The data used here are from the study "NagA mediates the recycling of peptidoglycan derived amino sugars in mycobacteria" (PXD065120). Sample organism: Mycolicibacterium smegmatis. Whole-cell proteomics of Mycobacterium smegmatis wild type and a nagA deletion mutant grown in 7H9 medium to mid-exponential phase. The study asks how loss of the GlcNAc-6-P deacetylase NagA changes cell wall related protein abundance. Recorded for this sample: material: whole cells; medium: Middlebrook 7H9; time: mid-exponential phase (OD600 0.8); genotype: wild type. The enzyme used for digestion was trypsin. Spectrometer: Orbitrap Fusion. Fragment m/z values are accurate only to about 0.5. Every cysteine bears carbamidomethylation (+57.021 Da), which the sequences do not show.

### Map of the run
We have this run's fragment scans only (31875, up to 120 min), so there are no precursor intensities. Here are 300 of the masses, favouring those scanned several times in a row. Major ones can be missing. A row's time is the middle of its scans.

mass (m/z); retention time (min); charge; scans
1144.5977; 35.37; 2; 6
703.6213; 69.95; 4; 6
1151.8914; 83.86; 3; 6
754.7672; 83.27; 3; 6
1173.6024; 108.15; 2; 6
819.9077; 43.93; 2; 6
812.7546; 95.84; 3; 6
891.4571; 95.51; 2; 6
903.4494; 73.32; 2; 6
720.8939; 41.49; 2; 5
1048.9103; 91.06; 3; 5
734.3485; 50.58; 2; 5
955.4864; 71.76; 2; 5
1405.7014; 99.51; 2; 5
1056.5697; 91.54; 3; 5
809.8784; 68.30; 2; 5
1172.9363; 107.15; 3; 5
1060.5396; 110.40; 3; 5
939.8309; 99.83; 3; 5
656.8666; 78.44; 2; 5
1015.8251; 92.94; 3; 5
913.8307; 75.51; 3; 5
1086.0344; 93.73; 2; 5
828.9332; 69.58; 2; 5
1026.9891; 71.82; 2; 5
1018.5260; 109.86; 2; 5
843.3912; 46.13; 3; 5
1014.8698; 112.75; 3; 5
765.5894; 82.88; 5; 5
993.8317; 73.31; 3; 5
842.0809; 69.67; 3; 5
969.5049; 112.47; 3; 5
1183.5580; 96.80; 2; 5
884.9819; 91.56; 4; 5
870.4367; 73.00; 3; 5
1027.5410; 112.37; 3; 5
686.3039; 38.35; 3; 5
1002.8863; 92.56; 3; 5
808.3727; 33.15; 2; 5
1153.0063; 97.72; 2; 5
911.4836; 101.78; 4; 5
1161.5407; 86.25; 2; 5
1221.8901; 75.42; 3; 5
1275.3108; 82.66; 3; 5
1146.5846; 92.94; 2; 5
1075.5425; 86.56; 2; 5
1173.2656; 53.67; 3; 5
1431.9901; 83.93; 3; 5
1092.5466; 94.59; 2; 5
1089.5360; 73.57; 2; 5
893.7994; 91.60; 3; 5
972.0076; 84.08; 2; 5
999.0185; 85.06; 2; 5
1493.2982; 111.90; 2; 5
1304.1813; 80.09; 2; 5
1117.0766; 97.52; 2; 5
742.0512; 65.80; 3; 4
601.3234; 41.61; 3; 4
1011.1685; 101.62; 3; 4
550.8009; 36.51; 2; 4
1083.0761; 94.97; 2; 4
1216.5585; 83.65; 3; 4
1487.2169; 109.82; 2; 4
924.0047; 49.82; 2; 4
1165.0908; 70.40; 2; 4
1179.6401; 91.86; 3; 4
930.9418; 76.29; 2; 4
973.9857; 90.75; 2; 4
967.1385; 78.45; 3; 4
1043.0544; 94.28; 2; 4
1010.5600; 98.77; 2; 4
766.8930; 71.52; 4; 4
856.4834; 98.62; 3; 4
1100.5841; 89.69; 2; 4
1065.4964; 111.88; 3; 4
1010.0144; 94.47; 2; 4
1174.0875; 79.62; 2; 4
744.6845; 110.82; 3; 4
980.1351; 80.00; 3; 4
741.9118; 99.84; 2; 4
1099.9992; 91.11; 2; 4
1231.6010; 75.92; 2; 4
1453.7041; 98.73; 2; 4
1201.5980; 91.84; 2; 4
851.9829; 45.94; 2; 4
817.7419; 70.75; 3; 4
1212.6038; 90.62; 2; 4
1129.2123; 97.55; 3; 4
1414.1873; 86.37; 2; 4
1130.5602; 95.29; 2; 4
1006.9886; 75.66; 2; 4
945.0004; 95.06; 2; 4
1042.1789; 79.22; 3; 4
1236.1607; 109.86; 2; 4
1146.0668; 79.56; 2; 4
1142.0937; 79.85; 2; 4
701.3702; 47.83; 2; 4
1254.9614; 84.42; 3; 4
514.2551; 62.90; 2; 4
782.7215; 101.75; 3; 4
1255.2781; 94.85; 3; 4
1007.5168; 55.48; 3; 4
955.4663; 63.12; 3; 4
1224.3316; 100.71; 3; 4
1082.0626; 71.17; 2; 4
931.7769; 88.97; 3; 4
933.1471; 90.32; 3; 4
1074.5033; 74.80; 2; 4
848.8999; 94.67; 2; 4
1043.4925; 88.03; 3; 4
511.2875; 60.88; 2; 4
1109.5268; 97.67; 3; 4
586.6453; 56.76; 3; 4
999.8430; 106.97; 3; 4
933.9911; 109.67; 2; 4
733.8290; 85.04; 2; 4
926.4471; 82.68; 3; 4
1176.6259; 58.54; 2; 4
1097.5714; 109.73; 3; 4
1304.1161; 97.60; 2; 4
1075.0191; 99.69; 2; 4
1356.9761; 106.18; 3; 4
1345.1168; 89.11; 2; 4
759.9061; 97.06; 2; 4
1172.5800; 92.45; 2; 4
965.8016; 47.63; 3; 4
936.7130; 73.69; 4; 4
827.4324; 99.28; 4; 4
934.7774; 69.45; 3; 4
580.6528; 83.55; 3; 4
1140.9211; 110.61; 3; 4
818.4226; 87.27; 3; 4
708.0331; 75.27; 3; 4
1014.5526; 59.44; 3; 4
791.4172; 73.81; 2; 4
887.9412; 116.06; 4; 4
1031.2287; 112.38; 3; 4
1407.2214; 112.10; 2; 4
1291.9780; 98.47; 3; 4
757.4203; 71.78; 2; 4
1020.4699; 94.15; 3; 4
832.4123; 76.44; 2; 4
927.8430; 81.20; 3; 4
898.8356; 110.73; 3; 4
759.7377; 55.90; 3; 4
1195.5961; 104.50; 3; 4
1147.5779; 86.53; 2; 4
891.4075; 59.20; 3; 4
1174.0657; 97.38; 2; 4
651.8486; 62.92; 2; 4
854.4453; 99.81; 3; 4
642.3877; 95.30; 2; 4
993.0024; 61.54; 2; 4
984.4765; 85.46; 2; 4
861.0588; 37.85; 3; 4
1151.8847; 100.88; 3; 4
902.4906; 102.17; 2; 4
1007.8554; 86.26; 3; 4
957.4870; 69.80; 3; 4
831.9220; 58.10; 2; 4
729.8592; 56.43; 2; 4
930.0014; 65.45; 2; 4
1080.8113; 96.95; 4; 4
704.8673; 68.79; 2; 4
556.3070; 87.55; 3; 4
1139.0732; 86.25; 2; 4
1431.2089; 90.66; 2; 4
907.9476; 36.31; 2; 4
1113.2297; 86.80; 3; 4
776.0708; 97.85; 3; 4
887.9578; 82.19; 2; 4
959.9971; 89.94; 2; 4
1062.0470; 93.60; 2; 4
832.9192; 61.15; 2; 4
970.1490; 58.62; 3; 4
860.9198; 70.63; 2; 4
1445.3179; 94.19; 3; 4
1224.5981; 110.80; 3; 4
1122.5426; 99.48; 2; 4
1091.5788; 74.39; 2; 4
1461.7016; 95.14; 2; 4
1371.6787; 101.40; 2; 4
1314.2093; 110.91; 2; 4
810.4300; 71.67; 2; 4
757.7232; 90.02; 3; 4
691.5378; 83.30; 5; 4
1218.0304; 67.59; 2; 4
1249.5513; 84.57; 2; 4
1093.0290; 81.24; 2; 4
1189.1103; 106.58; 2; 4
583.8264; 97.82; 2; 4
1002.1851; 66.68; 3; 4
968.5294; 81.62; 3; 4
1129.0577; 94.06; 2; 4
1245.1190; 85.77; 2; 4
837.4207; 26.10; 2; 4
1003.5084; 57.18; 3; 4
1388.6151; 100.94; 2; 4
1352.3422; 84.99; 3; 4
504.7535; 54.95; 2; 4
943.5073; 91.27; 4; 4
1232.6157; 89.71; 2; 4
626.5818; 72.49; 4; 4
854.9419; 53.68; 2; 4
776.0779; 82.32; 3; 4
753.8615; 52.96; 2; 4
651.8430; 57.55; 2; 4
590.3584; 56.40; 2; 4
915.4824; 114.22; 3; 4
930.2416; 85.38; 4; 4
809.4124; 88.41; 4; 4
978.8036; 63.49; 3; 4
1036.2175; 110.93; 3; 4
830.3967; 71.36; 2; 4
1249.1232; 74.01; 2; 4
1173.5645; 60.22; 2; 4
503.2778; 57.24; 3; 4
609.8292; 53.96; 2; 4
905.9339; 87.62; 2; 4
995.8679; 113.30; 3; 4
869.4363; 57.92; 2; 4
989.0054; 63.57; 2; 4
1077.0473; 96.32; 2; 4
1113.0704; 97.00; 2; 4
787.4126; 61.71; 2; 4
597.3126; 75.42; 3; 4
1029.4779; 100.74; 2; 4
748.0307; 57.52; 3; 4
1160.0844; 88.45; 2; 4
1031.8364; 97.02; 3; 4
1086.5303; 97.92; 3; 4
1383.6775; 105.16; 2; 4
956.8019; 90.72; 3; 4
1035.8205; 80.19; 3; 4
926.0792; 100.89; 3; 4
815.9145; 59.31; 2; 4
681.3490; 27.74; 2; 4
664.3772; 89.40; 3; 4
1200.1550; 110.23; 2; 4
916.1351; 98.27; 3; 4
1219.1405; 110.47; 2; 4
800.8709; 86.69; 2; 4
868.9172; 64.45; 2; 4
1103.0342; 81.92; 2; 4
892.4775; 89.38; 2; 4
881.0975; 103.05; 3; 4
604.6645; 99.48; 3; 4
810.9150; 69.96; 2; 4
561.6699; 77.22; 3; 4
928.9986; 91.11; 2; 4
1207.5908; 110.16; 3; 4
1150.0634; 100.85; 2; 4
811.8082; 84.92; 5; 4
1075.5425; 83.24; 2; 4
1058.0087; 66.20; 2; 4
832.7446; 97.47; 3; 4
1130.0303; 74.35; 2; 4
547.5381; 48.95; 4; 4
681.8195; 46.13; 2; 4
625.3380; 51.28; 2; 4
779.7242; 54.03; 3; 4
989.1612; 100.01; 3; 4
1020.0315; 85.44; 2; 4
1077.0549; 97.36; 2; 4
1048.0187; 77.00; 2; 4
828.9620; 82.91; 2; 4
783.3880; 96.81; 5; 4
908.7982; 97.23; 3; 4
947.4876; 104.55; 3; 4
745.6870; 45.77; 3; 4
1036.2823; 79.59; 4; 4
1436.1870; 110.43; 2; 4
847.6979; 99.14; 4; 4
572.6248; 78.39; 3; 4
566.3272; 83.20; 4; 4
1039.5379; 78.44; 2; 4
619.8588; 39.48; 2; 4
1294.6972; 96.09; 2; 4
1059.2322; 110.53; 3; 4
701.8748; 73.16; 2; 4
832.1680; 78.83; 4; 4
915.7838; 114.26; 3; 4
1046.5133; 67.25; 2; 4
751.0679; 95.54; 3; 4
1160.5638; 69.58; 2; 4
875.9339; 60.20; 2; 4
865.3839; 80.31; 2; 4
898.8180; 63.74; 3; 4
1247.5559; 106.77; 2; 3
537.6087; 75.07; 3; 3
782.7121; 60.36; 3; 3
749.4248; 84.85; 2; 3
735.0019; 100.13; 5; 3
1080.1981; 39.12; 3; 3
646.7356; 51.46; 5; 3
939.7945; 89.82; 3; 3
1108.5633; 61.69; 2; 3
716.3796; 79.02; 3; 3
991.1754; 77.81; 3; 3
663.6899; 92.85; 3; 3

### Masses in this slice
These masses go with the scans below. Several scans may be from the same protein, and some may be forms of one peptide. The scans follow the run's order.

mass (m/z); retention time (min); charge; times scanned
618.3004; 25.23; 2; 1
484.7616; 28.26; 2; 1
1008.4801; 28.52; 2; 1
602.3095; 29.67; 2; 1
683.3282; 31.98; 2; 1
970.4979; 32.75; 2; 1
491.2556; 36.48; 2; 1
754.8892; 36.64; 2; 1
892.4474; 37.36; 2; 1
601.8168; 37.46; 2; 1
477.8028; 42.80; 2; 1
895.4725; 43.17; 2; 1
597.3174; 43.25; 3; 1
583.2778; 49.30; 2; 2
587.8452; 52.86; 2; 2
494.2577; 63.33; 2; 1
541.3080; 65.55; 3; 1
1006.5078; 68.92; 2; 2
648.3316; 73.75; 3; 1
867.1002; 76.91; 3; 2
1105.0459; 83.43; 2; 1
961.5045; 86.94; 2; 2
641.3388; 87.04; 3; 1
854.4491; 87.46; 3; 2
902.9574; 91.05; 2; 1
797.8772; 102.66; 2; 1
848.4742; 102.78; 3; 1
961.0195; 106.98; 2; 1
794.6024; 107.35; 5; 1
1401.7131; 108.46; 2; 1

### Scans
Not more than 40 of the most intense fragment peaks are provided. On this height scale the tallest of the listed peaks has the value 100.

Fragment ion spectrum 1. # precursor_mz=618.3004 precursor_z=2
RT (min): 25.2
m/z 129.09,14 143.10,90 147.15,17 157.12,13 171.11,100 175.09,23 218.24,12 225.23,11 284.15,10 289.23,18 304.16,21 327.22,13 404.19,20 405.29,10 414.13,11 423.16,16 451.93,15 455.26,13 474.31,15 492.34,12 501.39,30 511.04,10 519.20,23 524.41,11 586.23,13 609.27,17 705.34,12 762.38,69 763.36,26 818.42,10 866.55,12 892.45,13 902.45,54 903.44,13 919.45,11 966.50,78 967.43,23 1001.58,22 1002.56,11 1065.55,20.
Putative IDs:
1. AVVGM[Oxidation]GSVDDAAK - high, 99%
Marked peaks: 129.09 y1-H2O; 143.10 a2; 147.15 y1; 171.11 b2; 218.24 y2; 289.23 y3; 327.22 b4; 404.19 y4; 455.26 y9++; 474.31 b5; 519.20 y5; 524.41 y11-H2O++; 609.27 precursor-H2O++; 705.34 y7; 762.38 y8; 763.36 y8 M+1; 919.45 a10; 966.50 y10; 967.43 y10 M+1; 1065.55 y11

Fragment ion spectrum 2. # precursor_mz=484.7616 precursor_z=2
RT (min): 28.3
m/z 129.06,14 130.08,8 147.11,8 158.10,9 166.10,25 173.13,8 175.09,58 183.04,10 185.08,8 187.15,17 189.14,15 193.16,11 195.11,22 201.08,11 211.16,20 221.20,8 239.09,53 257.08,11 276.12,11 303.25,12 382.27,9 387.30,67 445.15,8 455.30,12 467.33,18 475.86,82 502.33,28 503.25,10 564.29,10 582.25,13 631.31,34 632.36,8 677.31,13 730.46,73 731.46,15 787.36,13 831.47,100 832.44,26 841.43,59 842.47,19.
Putative IDs:
1. HTVEDLVR - high, 99%
Marked peaks: 158.10 y1-NH3; 175.09 y1; 211.16 a2; 221.20 b2-H2O; 239.09 b2; 257.08 y2-NH3; 387.30 y3; 467.33 b4; 475.86 precursor-H2O++; 502.33 y4; 503.25 y4 M+1; 564.29 b5-H2O; 582.25 b5; 631.31 y5; 632.36 y5 M+1; 677.31 b6-H2O; 730.46 y6; 731.46 y6 M+1; 831.47 y7; 832.44 y7 M+1

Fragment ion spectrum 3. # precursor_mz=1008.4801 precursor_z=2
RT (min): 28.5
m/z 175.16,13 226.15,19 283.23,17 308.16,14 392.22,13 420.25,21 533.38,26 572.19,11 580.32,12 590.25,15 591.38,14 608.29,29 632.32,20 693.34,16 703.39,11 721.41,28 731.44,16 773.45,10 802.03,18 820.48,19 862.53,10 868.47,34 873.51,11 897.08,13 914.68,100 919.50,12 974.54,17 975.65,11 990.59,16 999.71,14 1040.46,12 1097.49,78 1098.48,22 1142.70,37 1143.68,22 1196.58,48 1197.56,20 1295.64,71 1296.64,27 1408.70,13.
Putative IDs:
1. STPQGHIVVGGDNYGQGSSR - high, 99%
Marked peaks: 175.16 y1; 580.32 a6; 590.25 b6-H2O; 608.29 b6; 693.34 a7; 703.39 b7-H2O; 721.41 b7; 773.45 y15++; 802.03 y16++; 820.48 b8; 868.47 y8; 914.68 y18++; 919.50 b9; 999.71 precursor-H2O++; 1040.46 y10; 1097.49 y11; 1098.48 y11 M+1; 1196.58 y12; 1197.56 y12 M+1; 1295.64 y13; 1296.64 y13 M+1; 1408.70 y14

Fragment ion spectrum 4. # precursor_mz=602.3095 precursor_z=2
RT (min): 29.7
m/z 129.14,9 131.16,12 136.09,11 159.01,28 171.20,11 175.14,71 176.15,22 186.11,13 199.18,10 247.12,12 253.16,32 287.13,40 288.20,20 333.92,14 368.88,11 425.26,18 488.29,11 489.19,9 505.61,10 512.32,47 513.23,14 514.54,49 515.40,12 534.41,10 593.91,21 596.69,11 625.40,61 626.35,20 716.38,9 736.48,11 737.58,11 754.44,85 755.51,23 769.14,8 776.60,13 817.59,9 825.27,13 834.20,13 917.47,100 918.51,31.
Putative IDs:
1. TGQYELSHLR - high, 99%
Marked peaks: 131.16 a2; 136.09 imm(Y); 159.01 b2; 175.14 y1; 287.13 b3; 288.20 y2; 368.88 y6-H2O++; 425.26 y3; 512.32 y4; 513.23 y4 M+1; 625.40 y5; 626.35 y5 M+1; 754.44 y6; 755.51 y6 M+1; 917.47 y7; 918.51 y7 M+1

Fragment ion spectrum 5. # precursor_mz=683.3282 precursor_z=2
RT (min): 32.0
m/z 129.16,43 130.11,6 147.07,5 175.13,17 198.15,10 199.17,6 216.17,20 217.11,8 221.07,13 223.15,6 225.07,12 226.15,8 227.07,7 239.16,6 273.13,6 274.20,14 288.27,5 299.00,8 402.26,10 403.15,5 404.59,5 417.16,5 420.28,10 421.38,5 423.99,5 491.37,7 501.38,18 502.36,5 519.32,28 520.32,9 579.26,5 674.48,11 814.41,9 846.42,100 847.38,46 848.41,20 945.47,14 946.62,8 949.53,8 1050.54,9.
Putative IDs:
1. TDVTTSTENELR - fairly high, 90%
Marked peaks: 175.13 y1; 217.11 b2; 674.48 precursor-H2O++; 848.41 y7; 949.53 y8 or b9; 1050.54 y9

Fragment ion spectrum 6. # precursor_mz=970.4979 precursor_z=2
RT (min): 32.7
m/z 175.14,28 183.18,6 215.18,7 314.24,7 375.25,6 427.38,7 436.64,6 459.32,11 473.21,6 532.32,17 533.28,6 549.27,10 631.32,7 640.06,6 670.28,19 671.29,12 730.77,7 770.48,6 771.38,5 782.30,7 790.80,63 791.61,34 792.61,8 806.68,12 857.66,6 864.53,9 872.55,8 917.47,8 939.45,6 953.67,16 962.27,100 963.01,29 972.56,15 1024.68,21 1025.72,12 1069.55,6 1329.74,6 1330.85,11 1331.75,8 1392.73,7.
Putative IDs: not identified

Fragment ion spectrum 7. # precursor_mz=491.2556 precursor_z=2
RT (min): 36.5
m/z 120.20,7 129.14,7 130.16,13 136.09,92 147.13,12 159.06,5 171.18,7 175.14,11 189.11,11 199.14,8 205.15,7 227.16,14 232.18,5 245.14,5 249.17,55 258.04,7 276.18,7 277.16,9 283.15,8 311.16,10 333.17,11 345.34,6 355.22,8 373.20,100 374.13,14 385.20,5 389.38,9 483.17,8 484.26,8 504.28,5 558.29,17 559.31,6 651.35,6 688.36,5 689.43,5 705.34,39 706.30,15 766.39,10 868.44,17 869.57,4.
Putative IDs:
1. IYFGQPEK - high, 99%
Marked peaks: 120.20 imm(F); 129.14 y1-H2O; 130.16 y1-NH3; 136.09 imm(Y); 147.13 y1; 249.17 a2; 276.18 y2; 277.16 b2; 355.22 y3-H2O; 373.20 y3; 374.13 y3 M+1; 483.17 y4-H2O; 484.26 y4-NH3; 558.29 y5; 559.31 y5 M+1; 689.43 b6-NH3; 705.34 y6; 868.44 y7; 869.57 y7 M+1

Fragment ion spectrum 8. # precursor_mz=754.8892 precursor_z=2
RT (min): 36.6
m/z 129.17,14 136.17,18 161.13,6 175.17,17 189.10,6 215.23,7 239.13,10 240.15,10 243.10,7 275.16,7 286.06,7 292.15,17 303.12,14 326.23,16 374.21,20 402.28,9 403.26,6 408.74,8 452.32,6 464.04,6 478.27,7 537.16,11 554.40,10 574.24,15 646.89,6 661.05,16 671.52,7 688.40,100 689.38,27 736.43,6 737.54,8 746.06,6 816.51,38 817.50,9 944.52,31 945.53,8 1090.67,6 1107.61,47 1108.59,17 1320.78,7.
Putative IDs:
1. GMGGVYQKPLATMR - high, 99%
Marked peaks: 136.17 imm(Y); 161.13 a2; 175.17 y1; 189.10 b2; 275.16 a4; 286.06 b4-NH3; 303.12 b4; 374.21 a5; 402.28 b5; 408.74 y7++; 478.27 y4; 537.16 a6; 554.40 y9++; 574.24 y5-NH3; 661.05 y12++; 671.52 y6-NH3; 688.40 y6; 689.38 y6 M+1; 746.06 precursor-H2O++; 816.51 y7; 817.50 y7 M+1; 944.52 y8; 945.53 y8 M+1; 1090.67 y9-NH3; 1107.61 y9; 1108.59 y9 M+1; 1320.78 y12

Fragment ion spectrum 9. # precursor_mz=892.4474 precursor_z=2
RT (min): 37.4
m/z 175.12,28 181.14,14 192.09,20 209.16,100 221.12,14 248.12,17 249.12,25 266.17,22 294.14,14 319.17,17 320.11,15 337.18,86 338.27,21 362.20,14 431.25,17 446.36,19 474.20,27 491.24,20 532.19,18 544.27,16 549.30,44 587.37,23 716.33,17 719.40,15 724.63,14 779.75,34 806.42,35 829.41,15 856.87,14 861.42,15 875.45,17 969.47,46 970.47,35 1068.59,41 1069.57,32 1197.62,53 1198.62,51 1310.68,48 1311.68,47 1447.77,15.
Putative IDs:
1. AHQHLEVYSGLPNYR - high, 99%
Marked peaks: 175.12 y1; 181.14 a2; 192.09 b2-NH3; 209.16 b2; 319.17 b3-H2O; 337.18 b3; 446.36 a4; 474.20 b4; 532.19 y4-NH3; 549.30 y4; 587.37 b5; 716.33 b6; 719.40 y6; 724.63 y12++; 806.42 y7; 856.87 y14++; 969.47 y8; 970.47 y8 M+1; 1068.59 y9; 1069.57 y9 M+1; 1197.62 y10; 1310.68 y11; 1311.68 y11 M+1; 1447.77 y12

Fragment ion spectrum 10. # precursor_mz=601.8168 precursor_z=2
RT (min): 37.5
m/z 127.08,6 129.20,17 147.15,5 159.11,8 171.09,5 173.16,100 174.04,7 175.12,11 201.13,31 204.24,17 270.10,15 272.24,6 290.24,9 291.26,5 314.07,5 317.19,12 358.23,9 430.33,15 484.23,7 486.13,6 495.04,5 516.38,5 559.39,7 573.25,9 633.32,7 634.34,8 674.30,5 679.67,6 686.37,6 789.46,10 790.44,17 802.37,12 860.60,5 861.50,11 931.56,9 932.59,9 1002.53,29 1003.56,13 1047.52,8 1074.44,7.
Putative IDs:
1. TVAEQDELLGK - high, 99%
Marked peaks: 129.20 y1-H2O; 147.15 y1; 173.16 a2; 201.13 b2; 204.24 y2; 272.24 b3; 317.19 y3; 430.33 y4; 559.39 y5; 674.30 y6; 802.37 y7; 931.56 y8; 1002.53 y9; 1003.56 y9 M+1

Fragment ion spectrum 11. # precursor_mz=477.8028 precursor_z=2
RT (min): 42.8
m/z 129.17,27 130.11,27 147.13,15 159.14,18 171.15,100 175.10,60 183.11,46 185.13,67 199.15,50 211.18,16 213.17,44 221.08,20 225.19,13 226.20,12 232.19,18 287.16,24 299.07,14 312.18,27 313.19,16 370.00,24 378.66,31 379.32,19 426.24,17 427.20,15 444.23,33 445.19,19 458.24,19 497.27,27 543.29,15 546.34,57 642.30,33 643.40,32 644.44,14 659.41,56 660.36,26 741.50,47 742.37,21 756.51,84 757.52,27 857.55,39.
Putative IDs:
1. VVPLTNALK - high, 99%
Marked peaks: 129.17 y1-H2O; 147.13 y1; 171.15 a2; 199.15 b2; 378.66 y7++; 546.34 y5; 659.41 y6; 660.36 y6 M+1; 756.51 y7; 757.52 y7 M+1

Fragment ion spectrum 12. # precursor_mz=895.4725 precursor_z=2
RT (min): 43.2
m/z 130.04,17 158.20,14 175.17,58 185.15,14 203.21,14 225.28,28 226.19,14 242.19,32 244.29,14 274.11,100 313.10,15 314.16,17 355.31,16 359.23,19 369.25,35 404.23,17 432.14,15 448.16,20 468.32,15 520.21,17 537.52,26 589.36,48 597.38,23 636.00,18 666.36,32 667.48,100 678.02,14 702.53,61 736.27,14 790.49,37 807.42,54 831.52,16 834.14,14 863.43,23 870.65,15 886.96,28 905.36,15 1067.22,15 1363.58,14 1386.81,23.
Putative IDs:
1. MAALPEQIEPGAGRPPR - high, 99%
Marked peaks: 158.20 y1-NH3; 175.17 y1 or a2; 185.15 b2-H2O; 203.21 b2; 274.11 b3; 359.23 a4; 369.25 y3; 404.23 y8++; 589.36 y11++; 702.53 y13++; 807.42 y8; 1386.81 y13-NH3

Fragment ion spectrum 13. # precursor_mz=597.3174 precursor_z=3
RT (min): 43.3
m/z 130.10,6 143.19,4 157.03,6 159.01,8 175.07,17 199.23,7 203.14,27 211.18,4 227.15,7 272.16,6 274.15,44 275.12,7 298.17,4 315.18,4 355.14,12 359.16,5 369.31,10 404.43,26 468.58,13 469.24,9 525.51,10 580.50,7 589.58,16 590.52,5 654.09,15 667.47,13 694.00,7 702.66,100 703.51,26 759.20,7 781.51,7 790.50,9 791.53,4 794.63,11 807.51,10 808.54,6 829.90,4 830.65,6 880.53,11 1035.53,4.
Same neutral mass as scan 12, at another charge and at about the same time. The peaks in common include that scan's b2, b3, y3, y8, y8++, y11++ and y13++.
Putative IDs:
1. MAALPEQIEPGAGRPPR - high, 99%
Marked peaks: 175.07 y1; 203.14 b2; 272.16 y2; 274.15 b3; 369.31 y3; 404.43 y8++; 468.58 y9++ or y13+++; 525.51 y10++ or y4; 580.50 y11-H2O++; 589.58 y11++; 654.09 y12++; 702.66 y13++; 759.20 y14++; 790.50 y8-NH3; 791.53 y8-NH3 M+1; 794.63 y15++; 807.51 y8; 829.90 y16++

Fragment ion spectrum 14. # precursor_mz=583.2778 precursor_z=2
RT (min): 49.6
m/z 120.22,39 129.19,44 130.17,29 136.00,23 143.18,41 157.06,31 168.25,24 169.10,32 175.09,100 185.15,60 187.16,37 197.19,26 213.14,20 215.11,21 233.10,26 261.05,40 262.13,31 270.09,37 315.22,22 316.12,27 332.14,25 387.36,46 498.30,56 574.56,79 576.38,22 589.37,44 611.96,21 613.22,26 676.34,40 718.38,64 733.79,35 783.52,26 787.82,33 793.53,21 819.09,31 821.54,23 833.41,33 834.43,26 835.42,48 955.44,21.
Putative IDs:
1. QGFDESDLVR - high, 99%
Marked peaks: 120.22 imm(F); 157.06 y1-H2O; 169.10 b2-NH3; 175.09 y1; 315.22 b3-H2O; 316.12 b3-NH3; 387.36 y3; 574.56 precursor-H2O++; 589.37 y5; 718.38 y6; 833.41 y7

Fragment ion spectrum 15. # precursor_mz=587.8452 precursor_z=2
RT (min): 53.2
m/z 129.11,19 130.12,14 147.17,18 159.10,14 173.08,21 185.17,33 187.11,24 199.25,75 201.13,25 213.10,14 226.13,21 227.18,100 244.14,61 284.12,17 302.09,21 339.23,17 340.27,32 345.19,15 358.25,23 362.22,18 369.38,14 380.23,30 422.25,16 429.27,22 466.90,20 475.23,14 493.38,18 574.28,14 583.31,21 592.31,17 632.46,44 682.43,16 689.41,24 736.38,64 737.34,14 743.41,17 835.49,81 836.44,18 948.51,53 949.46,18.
Putative IDs:
1. ILIVGSYAGGPK - high, 99%
Marked peaks: 129.11 y1-H2O; 147.17 y1; 199.25 a2; 226.13 y2-H2O; 227.18 b2; 244.14 y2; 284.12 y3-NH3; 340.27 b3; 358.25 y4; 429.27 y5; 475.23 y10++; 574.28 y6-H2O; 583.31 b6; 592.31 y6; 736.38 y8; 737.34 y8 M+1; 835.49 y9; 836.44 y9 M+1; 948.51 y10; 949.46 y10 M+1

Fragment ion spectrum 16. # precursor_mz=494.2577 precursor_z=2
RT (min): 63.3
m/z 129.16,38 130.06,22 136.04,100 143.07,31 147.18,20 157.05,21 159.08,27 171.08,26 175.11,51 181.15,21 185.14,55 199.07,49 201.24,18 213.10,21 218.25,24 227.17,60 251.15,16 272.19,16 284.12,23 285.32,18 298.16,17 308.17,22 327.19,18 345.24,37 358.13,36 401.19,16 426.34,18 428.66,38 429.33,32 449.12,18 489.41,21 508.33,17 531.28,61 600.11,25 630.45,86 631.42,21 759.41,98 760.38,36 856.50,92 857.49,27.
Putative IDs:
1. MPEVWGIR - high, 99%
Marked peaks: 157.05 y1-H2O; 159.08 imm(W); 175.11 y1; 201.24 a2; 327.19 y3-H2O; 345.24 y3; 358.13 b3; 428.66 y7++; 531.28 y4; 630.45 y5; 631.42 y5 M+1; 759.41 y6; 760.38 y6 M+1; 856.50 y7; 857.49 y7 M+1

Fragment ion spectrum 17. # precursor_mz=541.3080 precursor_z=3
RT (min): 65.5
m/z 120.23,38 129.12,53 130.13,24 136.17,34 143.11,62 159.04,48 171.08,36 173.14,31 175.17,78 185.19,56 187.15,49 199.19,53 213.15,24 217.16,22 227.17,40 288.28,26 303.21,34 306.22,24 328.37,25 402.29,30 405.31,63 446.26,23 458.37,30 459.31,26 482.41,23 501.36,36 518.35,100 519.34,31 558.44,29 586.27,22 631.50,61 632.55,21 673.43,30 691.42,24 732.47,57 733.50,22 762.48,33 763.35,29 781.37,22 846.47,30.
Putative IDs:
1. KGFIGTSAQTLLVMR - high, 99%
Marked peaks: 120.23 imm(F); 175.17 y1; 288.28 y2-H2O; 306.22 y2; 405.31 y3; 518.35 y4; 519.34 y4 M+1; 631.50 y5; 632.55 y5 M+1; 691.42 b7; 732.47 y6; 733.50 y6 M+1; 762.48 b8

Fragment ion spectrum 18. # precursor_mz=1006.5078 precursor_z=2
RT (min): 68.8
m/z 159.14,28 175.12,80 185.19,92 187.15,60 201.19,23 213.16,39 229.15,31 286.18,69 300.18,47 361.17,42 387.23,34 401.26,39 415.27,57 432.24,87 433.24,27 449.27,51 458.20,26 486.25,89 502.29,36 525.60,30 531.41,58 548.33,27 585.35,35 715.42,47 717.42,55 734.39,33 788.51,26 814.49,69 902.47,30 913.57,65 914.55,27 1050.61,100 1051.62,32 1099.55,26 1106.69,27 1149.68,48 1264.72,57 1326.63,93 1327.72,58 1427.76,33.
Putative IDs:
1. DAVEAVYDVHVVNVTPER - high, 99%
Marked peaks: 159.14 a2; 175.12 y1; 187.15 b2; 286.18 b3; 387.23 a4; 401.26 y3; 415.27 b4; 458.20 a5; 486.25 b5; 502.29 y4; 585.35 b6; 715.42 y6; 814.49 y7; 913.57 y8; 914.55 y8 M+1; 1050.61 y9; 1051.62 y9 M+1; 1099.55 b10; 1149.68 y10; 1264.72 y11; 1427.76 y12

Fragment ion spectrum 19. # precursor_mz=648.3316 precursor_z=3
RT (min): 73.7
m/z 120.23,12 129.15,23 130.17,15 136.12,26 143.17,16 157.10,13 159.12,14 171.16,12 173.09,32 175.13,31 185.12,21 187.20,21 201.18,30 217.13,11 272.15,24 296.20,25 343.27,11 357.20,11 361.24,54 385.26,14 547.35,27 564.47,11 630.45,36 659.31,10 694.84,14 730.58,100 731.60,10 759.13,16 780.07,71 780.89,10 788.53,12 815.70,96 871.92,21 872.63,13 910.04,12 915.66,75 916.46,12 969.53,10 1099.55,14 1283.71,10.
Putative IDs:
1. ISLAVAEMAAARPDGEWR - high, 99%
Marked peaks: 157.10 y1-H2O; 159.12 imm(W); 173.09 a2; 175.13 y1; 201.18 b2; 296.20 b3-H2O; 343.27 y2-H2O; 361.24 y2; 385.26 b4; 547.35 y4; 630.45 y11++; 694.84 y12++; 730.58 y13++; 780.07 y14++; 815.70 y15++; 871.92 y16++; 915.66 y17++; 969.53 y8-NH3

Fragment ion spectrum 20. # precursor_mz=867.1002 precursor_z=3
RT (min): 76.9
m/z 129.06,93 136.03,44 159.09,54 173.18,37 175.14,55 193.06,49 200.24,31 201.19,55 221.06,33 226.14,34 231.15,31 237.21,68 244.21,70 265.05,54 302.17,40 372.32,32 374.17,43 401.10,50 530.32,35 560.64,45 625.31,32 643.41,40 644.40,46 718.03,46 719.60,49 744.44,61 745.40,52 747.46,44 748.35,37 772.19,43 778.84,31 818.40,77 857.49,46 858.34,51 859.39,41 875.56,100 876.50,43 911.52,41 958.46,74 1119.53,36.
Putative IDs:
1. SFREQVAGPFEMDFTLTEAAKPK - fairly high, 90%
Marked peaks: 226.14 y2-H2O; 244.21 y2; 372.32 y3; 374.17 b6++ or b3-NH3; 643.41 y6; 744.44 y7; 747.46 b6; 818.40 b7; 857.49 y8; 875.56 b8; 876.50 b8 M+1; 958.46 y9; 1119.53 b10

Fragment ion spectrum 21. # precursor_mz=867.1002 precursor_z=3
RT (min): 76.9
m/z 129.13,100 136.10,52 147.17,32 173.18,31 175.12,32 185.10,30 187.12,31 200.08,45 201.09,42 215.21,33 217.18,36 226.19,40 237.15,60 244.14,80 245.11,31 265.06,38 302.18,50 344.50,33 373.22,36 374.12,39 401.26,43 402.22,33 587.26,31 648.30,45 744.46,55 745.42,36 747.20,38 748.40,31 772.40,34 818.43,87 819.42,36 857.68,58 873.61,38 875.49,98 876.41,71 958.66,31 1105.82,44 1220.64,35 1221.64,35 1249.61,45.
The same precursor as scan 20 and at about the same time. Recurring here: that scan's b7, b8, y2, y7, y8 and y9.
Putative IDs:
1. SFREQVAGPFEMDFTLTEAAKPK - high, 99%
Marked peaks: 129.13 y1-H2O; 147.17 y1; 226.19 y2-H2O; 244.14 y2; 648.30 b5; 744.46 y7; 818.43 b7; 819.42 b7 M+1; 857.68 y8; 875.49 b8; 958.66 y9; 1220.64 y11

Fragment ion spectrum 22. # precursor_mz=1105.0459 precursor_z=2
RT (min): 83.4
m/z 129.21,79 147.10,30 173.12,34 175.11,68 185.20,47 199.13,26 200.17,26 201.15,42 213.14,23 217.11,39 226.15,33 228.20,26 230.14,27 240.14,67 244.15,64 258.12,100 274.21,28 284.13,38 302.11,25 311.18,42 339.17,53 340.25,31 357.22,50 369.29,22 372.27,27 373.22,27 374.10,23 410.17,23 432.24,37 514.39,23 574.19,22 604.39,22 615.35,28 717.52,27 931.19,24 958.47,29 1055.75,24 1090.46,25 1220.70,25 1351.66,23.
Against scan 20, this peptide measures about 390.20 Da lighter. Recurring here: scan 20's y2, y3 and y9. Moved by the same mass: scan 20's b6 to 357.22 (b3 here).
Putative IDs:
1. EQVAGPFEMDFTLTEAAKPK - fairly high, 90%
Marked peaks: 147.10 y1; 226.15 y2-H2O; 230.14 a2; 240.14 b2-H2O; 244.15 y2; 258.12 b2; 339.17 b3-H2O; 357.22 b3; 372.27 y3; 410.17 b4-H2O; 514.39 y5; 958.47 y9; 1220.70 y11; 1351.66 y12

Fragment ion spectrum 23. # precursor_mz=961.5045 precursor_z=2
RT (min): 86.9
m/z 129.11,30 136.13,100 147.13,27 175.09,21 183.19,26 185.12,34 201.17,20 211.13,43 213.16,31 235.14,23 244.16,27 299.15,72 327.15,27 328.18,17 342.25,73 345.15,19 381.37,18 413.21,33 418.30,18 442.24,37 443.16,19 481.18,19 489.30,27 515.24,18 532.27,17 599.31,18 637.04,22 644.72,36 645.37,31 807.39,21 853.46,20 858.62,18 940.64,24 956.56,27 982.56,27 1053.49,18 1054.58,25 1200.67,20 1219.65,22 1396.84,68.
Putative IDs:
1. IVEIAPVFAEYQANTTR - high, 99%
Marked peaks: 136.13 imm(Y); 175.09 y1; 185.12 a2; 213.16 b2; 342.25 b3; 853.46 y7; 940.64 b9; 982.56 y8; 1053.49 y9; 1200.67 y10; 1396.84 y12

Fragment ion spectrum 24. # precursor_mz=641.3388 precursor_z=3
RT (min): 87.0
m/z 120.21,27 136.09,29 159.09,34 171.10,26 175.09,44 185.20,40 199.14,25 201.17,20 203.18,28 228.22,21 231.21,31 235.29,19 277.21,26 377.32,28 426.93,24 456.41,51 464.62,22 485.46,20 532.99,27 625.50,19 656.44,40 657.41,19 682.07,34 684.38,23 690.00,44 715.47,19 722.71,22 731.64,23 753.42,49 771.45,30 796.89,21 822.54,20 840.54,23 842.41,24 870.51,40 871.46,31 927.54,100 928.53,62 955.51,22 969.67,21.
Putative IDs:
1. IVEIAPVFAEYQANTTR - medium, 65%
2. anything else - very low, 35%
Marked peaks: 120.21 imm(F); 136.09 imm(Y); 175.09 y1; 185.20 a2; 228.22 b4++; 377.32 y3; 690.00 y12-H2O++ or y6

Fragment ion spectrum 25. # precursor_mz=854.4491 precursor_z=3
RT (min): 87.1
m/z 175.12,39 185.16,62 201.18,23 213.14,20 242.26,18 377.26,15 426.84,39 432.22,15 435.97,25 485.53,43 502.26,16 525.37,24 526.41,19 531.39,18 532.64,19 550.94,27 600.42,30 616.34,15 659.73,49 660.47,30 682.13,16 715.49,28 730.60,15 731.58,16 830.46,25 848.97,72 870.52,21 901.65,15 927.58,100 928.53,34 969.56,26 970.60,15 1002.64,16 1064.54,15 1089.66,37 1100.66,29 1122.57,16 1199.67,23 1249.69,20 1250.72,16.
Putative IDs:
1. RGELPMSVVMVIANHPDLAEQVR - high, 99%
Marked peaks: 175.12 y1; 435.97 b8++; 485.53 b9++; 525.37 a5; 531.39 y4; 550.94 b10++; 600.42 b11++; 616.34 y11-H2O++ or b17+++; 682.13 y12++; 715.49 y6; 731.58 y13++; 830.46 y7; 870.52 b8; 927.58 y8; 928.53 y8 M+1; 969.56 b9; 970.60 b9 M+1; 1064.54 y9; 1100.66 b10; 1199.67 b11; 1249.69 y11; 1250.72 y11 M+1

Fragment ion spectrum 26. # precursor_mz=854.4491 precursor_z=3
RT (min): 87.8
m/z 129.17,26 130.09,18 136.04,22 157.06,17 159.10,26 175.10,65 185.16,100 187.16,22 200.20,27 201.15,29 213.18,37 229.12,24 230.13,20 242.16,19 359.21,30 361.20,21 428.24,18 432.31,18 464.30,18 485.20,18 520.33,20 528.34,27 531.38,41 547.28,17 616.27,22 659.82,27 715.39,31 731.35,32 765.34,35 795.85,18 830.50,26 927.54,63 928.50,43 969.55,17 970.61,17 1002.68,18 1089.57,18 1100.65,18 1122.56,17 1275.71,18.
Same precursor as scan 25. Recurring here: scan 25's b9++, b10, y1, y4, y6, y7, y8 and y13++.
Putative IDs:
1. RGELPMSVVMVIANHPDLAEQVR - fairly high, 90%
Marked peaks: 129.17 a1; 157.06 y1-H2O; 175.10 y1; 428.24 a4; 464.30 y8++; 485.20 b9++; 531.38 y4; 715.39 y6; 731.35 y13++; 830.50 y7; 927.54 y8; 928.50 y8 M+1; 969.55 b9; 1100.65 b10

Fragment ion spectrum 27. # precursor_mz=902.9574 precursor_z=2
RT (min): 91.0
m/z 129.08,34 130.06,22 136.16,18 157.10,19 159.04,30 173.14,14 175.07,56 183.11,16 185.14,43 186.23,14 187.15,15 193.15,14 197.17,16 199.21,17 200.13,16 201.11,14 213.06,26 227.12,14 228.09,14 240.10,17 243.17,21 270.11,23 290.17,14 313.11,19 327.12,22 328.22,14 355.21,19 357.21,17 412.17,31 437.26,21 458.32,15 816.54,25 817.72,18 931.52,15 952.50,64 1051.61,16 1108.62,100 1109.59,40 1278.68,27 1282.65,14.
Putative IDs:
1. GSIGPDGIGVTTAEIFDR - fairly high, 90%
Marked peaks: 157.10 y1-H2O; 175.07 y1; 240.10 b3-H2O; 290.17 y2; 412.17 b5; 437.26 y3; 952.50 y8; 1051.61 y9; 1108.62 y10; 1109.59 y10 M+1; 1278.68 y12

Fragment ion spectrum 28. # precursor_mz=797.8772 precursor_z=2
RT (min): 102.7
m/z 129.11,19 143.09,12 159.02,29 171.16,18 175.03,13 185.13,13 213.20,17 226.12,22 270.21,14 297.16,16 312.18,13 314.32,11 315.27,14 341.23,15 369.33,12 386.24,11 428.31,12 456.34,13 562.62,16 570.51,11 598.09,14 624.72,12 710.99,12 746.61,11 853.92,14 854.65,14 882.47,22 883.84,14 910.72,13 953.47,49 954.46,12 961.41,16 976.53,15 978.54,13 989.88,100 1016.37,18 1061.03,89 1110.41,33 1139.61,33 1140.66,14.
Putative IDs:
1. IGVWWASDTWSMR - high, 99%
Marked peaks: 143.09 a2; 159.02 imm(W); 171.16 b2; 175.03 y1; 270.21 b3; 428.31 a4; 456.34 b4; 570.51 y9++; 882.47 y7; 953.47 y8; 954.46 y8 M+1; 1139.61 y9; 1140.66 y9 M+1

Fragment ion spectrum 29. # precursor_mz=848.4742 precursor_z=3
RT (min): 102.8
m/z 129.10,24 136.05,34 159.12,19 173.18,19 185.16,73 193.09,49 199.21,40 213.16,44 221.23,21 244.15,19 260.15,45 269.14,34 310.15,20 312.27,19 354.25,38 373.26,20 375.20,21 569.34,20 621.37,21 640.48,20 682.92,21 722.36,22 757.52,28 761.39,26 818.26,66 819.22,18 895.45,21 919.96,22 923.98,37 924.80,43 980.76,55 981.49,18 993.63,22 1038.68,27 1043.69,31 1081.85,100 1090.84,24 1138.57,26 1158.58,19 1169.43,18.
Putative IDs:
1. GPNISDLPDLRPLGDTIEAPVLLK - fairly high, 90%
Marked peaks: 129.10 y1-H2O; 260.15 y2; 269.14 b3; 373.26 y3; 569.34 y5; 640.48 y6; 761.39 y14++; 818.26 y15++; 923.98 y17++; 980.76 y18++; 1081.85 y20++; 1138.57 y21++ or y11-NH3

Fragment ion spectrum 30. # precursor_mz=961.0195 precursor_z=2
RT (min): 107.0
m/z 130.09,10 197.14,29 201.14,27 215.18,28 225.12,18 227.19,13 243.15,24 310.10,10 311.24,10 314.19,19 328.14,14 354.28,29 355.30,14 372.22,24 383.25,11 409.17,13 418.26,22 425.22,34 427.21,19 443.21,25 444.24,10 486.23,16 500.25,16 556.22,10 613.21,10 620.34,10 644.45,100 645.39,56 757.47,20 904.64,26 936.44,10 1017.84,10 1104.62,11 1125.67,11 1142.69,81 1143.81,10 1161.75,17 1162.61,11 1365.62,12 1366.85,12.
Putative IDs:
1. EIEALGFGSLFLPETVAK - high, 99%
Marked peaks: 130.09 y1-NH3; 201.14 y2-NH3; 215.18 a2; 225.12 b2-H2O; 243.15 b2; 354.28 b3-H2O; 372.22 b3; 418.26 y4; 425.22 b4-H2O; 443.21 b4; 444.24 b4 M+1; 556.22 b5; 613.21 b6; 644.45 y6; 645.39 y6 M+1; 757.47 y7; 904.64 y8; 1104.62 y10; 1161.75 y11; 1162.61 y11 M+1

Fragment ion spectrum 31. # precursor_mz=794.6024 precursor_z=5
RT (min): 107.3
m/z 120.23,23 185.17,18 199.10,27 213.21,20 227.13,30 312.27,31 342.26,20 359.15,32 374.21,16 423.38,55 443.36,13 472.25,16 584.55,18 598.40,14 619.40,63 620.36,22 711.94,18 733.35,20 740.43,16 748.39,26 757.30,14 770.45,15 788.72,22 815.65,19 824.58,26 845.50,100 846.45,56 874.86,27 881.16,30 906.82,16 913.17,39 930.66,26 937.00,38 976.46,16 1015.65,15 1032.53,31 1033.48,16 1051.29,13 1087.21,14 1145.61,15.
Putative IDs:
1. FAQSHWGEDHLNGPALVGLAAHALENAFGLPEFLPSR - high, 99%
Marked peaks: 120.23 imm(F); 342.26 y3-NH3; 359.15 y3; 423.38 y7++; 472.25 y4; 598.40 b10++; 619.40 y5; 620.36 y5 M+1; 711.94 b12++; 740.43 b13++ or b6-NH3; 748.39 y6; 757.30 b6; 770.45 b22+++; 824.58 b15++; 845.50 y7; 846.45 y7 M+1; 874.86 b25+++; 881.16 b16++; 913.17 b26+++; 930.66 b17++; 1015.65 y9 or b19++; 1051.29 b20++; 1145.61 y10-NH3

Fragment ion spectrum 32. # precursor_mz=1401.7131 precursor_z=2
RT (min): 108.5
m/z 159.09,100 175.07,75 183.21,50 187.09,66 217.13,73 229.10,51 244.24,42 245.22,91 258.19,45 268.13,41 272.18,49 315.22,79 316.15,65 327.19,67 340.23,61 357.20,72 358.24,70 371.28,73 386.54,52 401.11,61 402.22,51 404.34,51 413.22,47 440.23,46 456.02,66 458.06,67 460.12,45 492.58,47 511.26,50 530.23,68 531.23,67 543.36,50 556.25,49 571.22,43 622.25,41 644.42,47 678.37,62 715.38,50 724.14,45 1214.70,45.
Putative IDs:
1. IDQTLTQDATGTLVMQELEALQLDR - fairly high, 90%
Marked peaks: 175.07 y1; 229.10 b2; 357.20 b3; 440.23 b4-H2O; 458.06 b4; 571.22 b5; 644.42 y5; 715.38 y6; 1214.70 y10

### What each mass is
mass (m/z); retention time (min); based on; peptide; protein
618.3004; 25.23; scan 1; AVVGM[Oxidation]GSVDDAAK; Luciferase-like domain-containing protein (I7F6J0)
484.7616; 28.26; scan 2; HTVEDLVR; purU
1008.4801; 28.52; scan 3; STPQGHIVVGGDNYGQGSSR; Aconitate hydratase (I7G321)
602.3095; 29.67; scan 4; TGQYELSHLR; cysD
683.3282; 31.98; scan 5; TDVTTSTENELR; cysH
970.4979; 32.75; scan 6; unknown; -
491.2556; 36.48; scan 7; IYFGQPEK; orn
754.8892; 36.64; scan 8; GMGGVYQKPLATMR; Luciferase-like domain-containing protein (I7F6J0)
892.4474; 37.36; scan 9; AHQHLEVYSGLPNYR; Luciferase-like domain-containing protein (I7F6J0)
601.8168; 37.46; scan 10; TVAEQDELLGK; cysH
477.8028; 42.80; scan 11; VVPLTNALK; cysH
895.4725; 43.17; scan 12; MAALPEQIEPGAGRPPR; Luciferase-like domain-containing protein (I7F6J0)
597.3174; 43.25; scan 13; MAALPEQIEPGAGRPPR; Luciferase-like domain-containing protein (I7F6J0)
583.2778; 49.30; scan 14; QGFDESDLVR; Luciferase-like domain-containing protein (I7F6J0)
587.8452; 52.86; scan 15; ILIVGSYAGGPK; Hemerythrin HHE cation binding domain protein (I7FKZ9)
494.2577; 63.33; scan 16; MPEVWGIR; Aconitate hydratase (I7G321)
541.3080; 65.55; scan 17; KGFIGTSAQTLLVMR; Thioesterase (I7G3W4)
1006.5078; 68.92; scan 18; DAVEAVYDVHVVNVTPER; cysH
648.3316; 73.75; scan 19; ISLAVAEMAAARPDGEWR; Thioesterase (I7G3W4)
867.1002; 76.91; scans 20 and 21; SFREQVAGPFEMDFTLTEAAKPK; purU
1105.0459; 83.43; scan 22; EQVAGPFEMDFTLTEAAKPK; purU
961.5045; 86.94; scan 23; IVEIAPVFAEYQANTTR; Hemerythrin HHE cation binding domain protein (I7FKZ9)
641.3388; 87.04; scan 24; IVEIAPVFAEYQANTTR (uncertain); Hemerythrin HHE cation binding domain protein (I7FKZ9), if the peptide is right
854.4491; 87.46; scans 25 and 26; RGELPMSVVMVIANHPDLAEQVR; purU
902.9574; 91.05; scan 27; GSIGPDGIGVTTAEIFDR; Thioesterase (I7G3W4)
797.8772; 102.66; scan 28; IGVWWASDTWSMR; Luciferase-like domain-containing protein (I7F6J0)
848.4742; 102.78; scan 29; GPNISDLPDLRPLGDTIEAPVLLK; Aconitate hydratase (I7G321)
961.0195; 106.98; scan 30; EIEALGFGSLFLPETVAK; Luciferase-like domain-containing protein (I7F6J0)
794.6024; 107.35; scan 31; FAQSHWGEDHLNGPALVGLAAHALENAFGLPEFLPSR; Thioesterase-like superfamily protein (I7FDQ0)
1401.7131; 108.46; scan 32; IDQTLTQDATGTLVMQELEALQLDR; Aconitate hydratase (I7G321)

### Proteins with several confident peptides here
- Scans 1, 8, 9, 12, 13, 14, 28 and 30: 7 peptides of Luciferase-like domain-containing protein (MSMEI_0725, I7F6J0). These scans cover residues 15-27, 35-52, 115-128, 134-150, 212-226, 232-241 and 250-262 of its 302 residues.
- Scans 2, 20, 21, 22, 25 and 26: 4 peptides of Formyltetrahydrofolate deformylase (purU, I7FIK2). These scans cover residues 127-149, 171-193 and 304-311 of its 343 residues.
- Scans 3, 16, 29 and 32: 4 peptides of Aconitate hydratase (MSMEI_1081, I7G321). These scans cover residues 29-53, 153-160, 456-479 and 524-543 of its 654 residues.
- Scans 5, 10, 11 and 18: 4 peptides of Adenosine 5'-phosphosulfate reductase (cysH, A0R0W2). These scans cover residues 2-13, 84-112 and 128-136 of its 236 residues.
- Scans 15 and 23: 2 peptides of Hemerythrin HHE cation binding domain protein (MSMEI_2929, I7FKZ9). These scans cover residues 72-83 and 125-141 of its 151 residues. Scan 24 may belong here too.
- Scans 17, 19 and 27: 3 peptides of Thioesterase (MSMEI_3819, I7G3W4). These scans cover residues 86-103 and 231-263 of its 265 residues.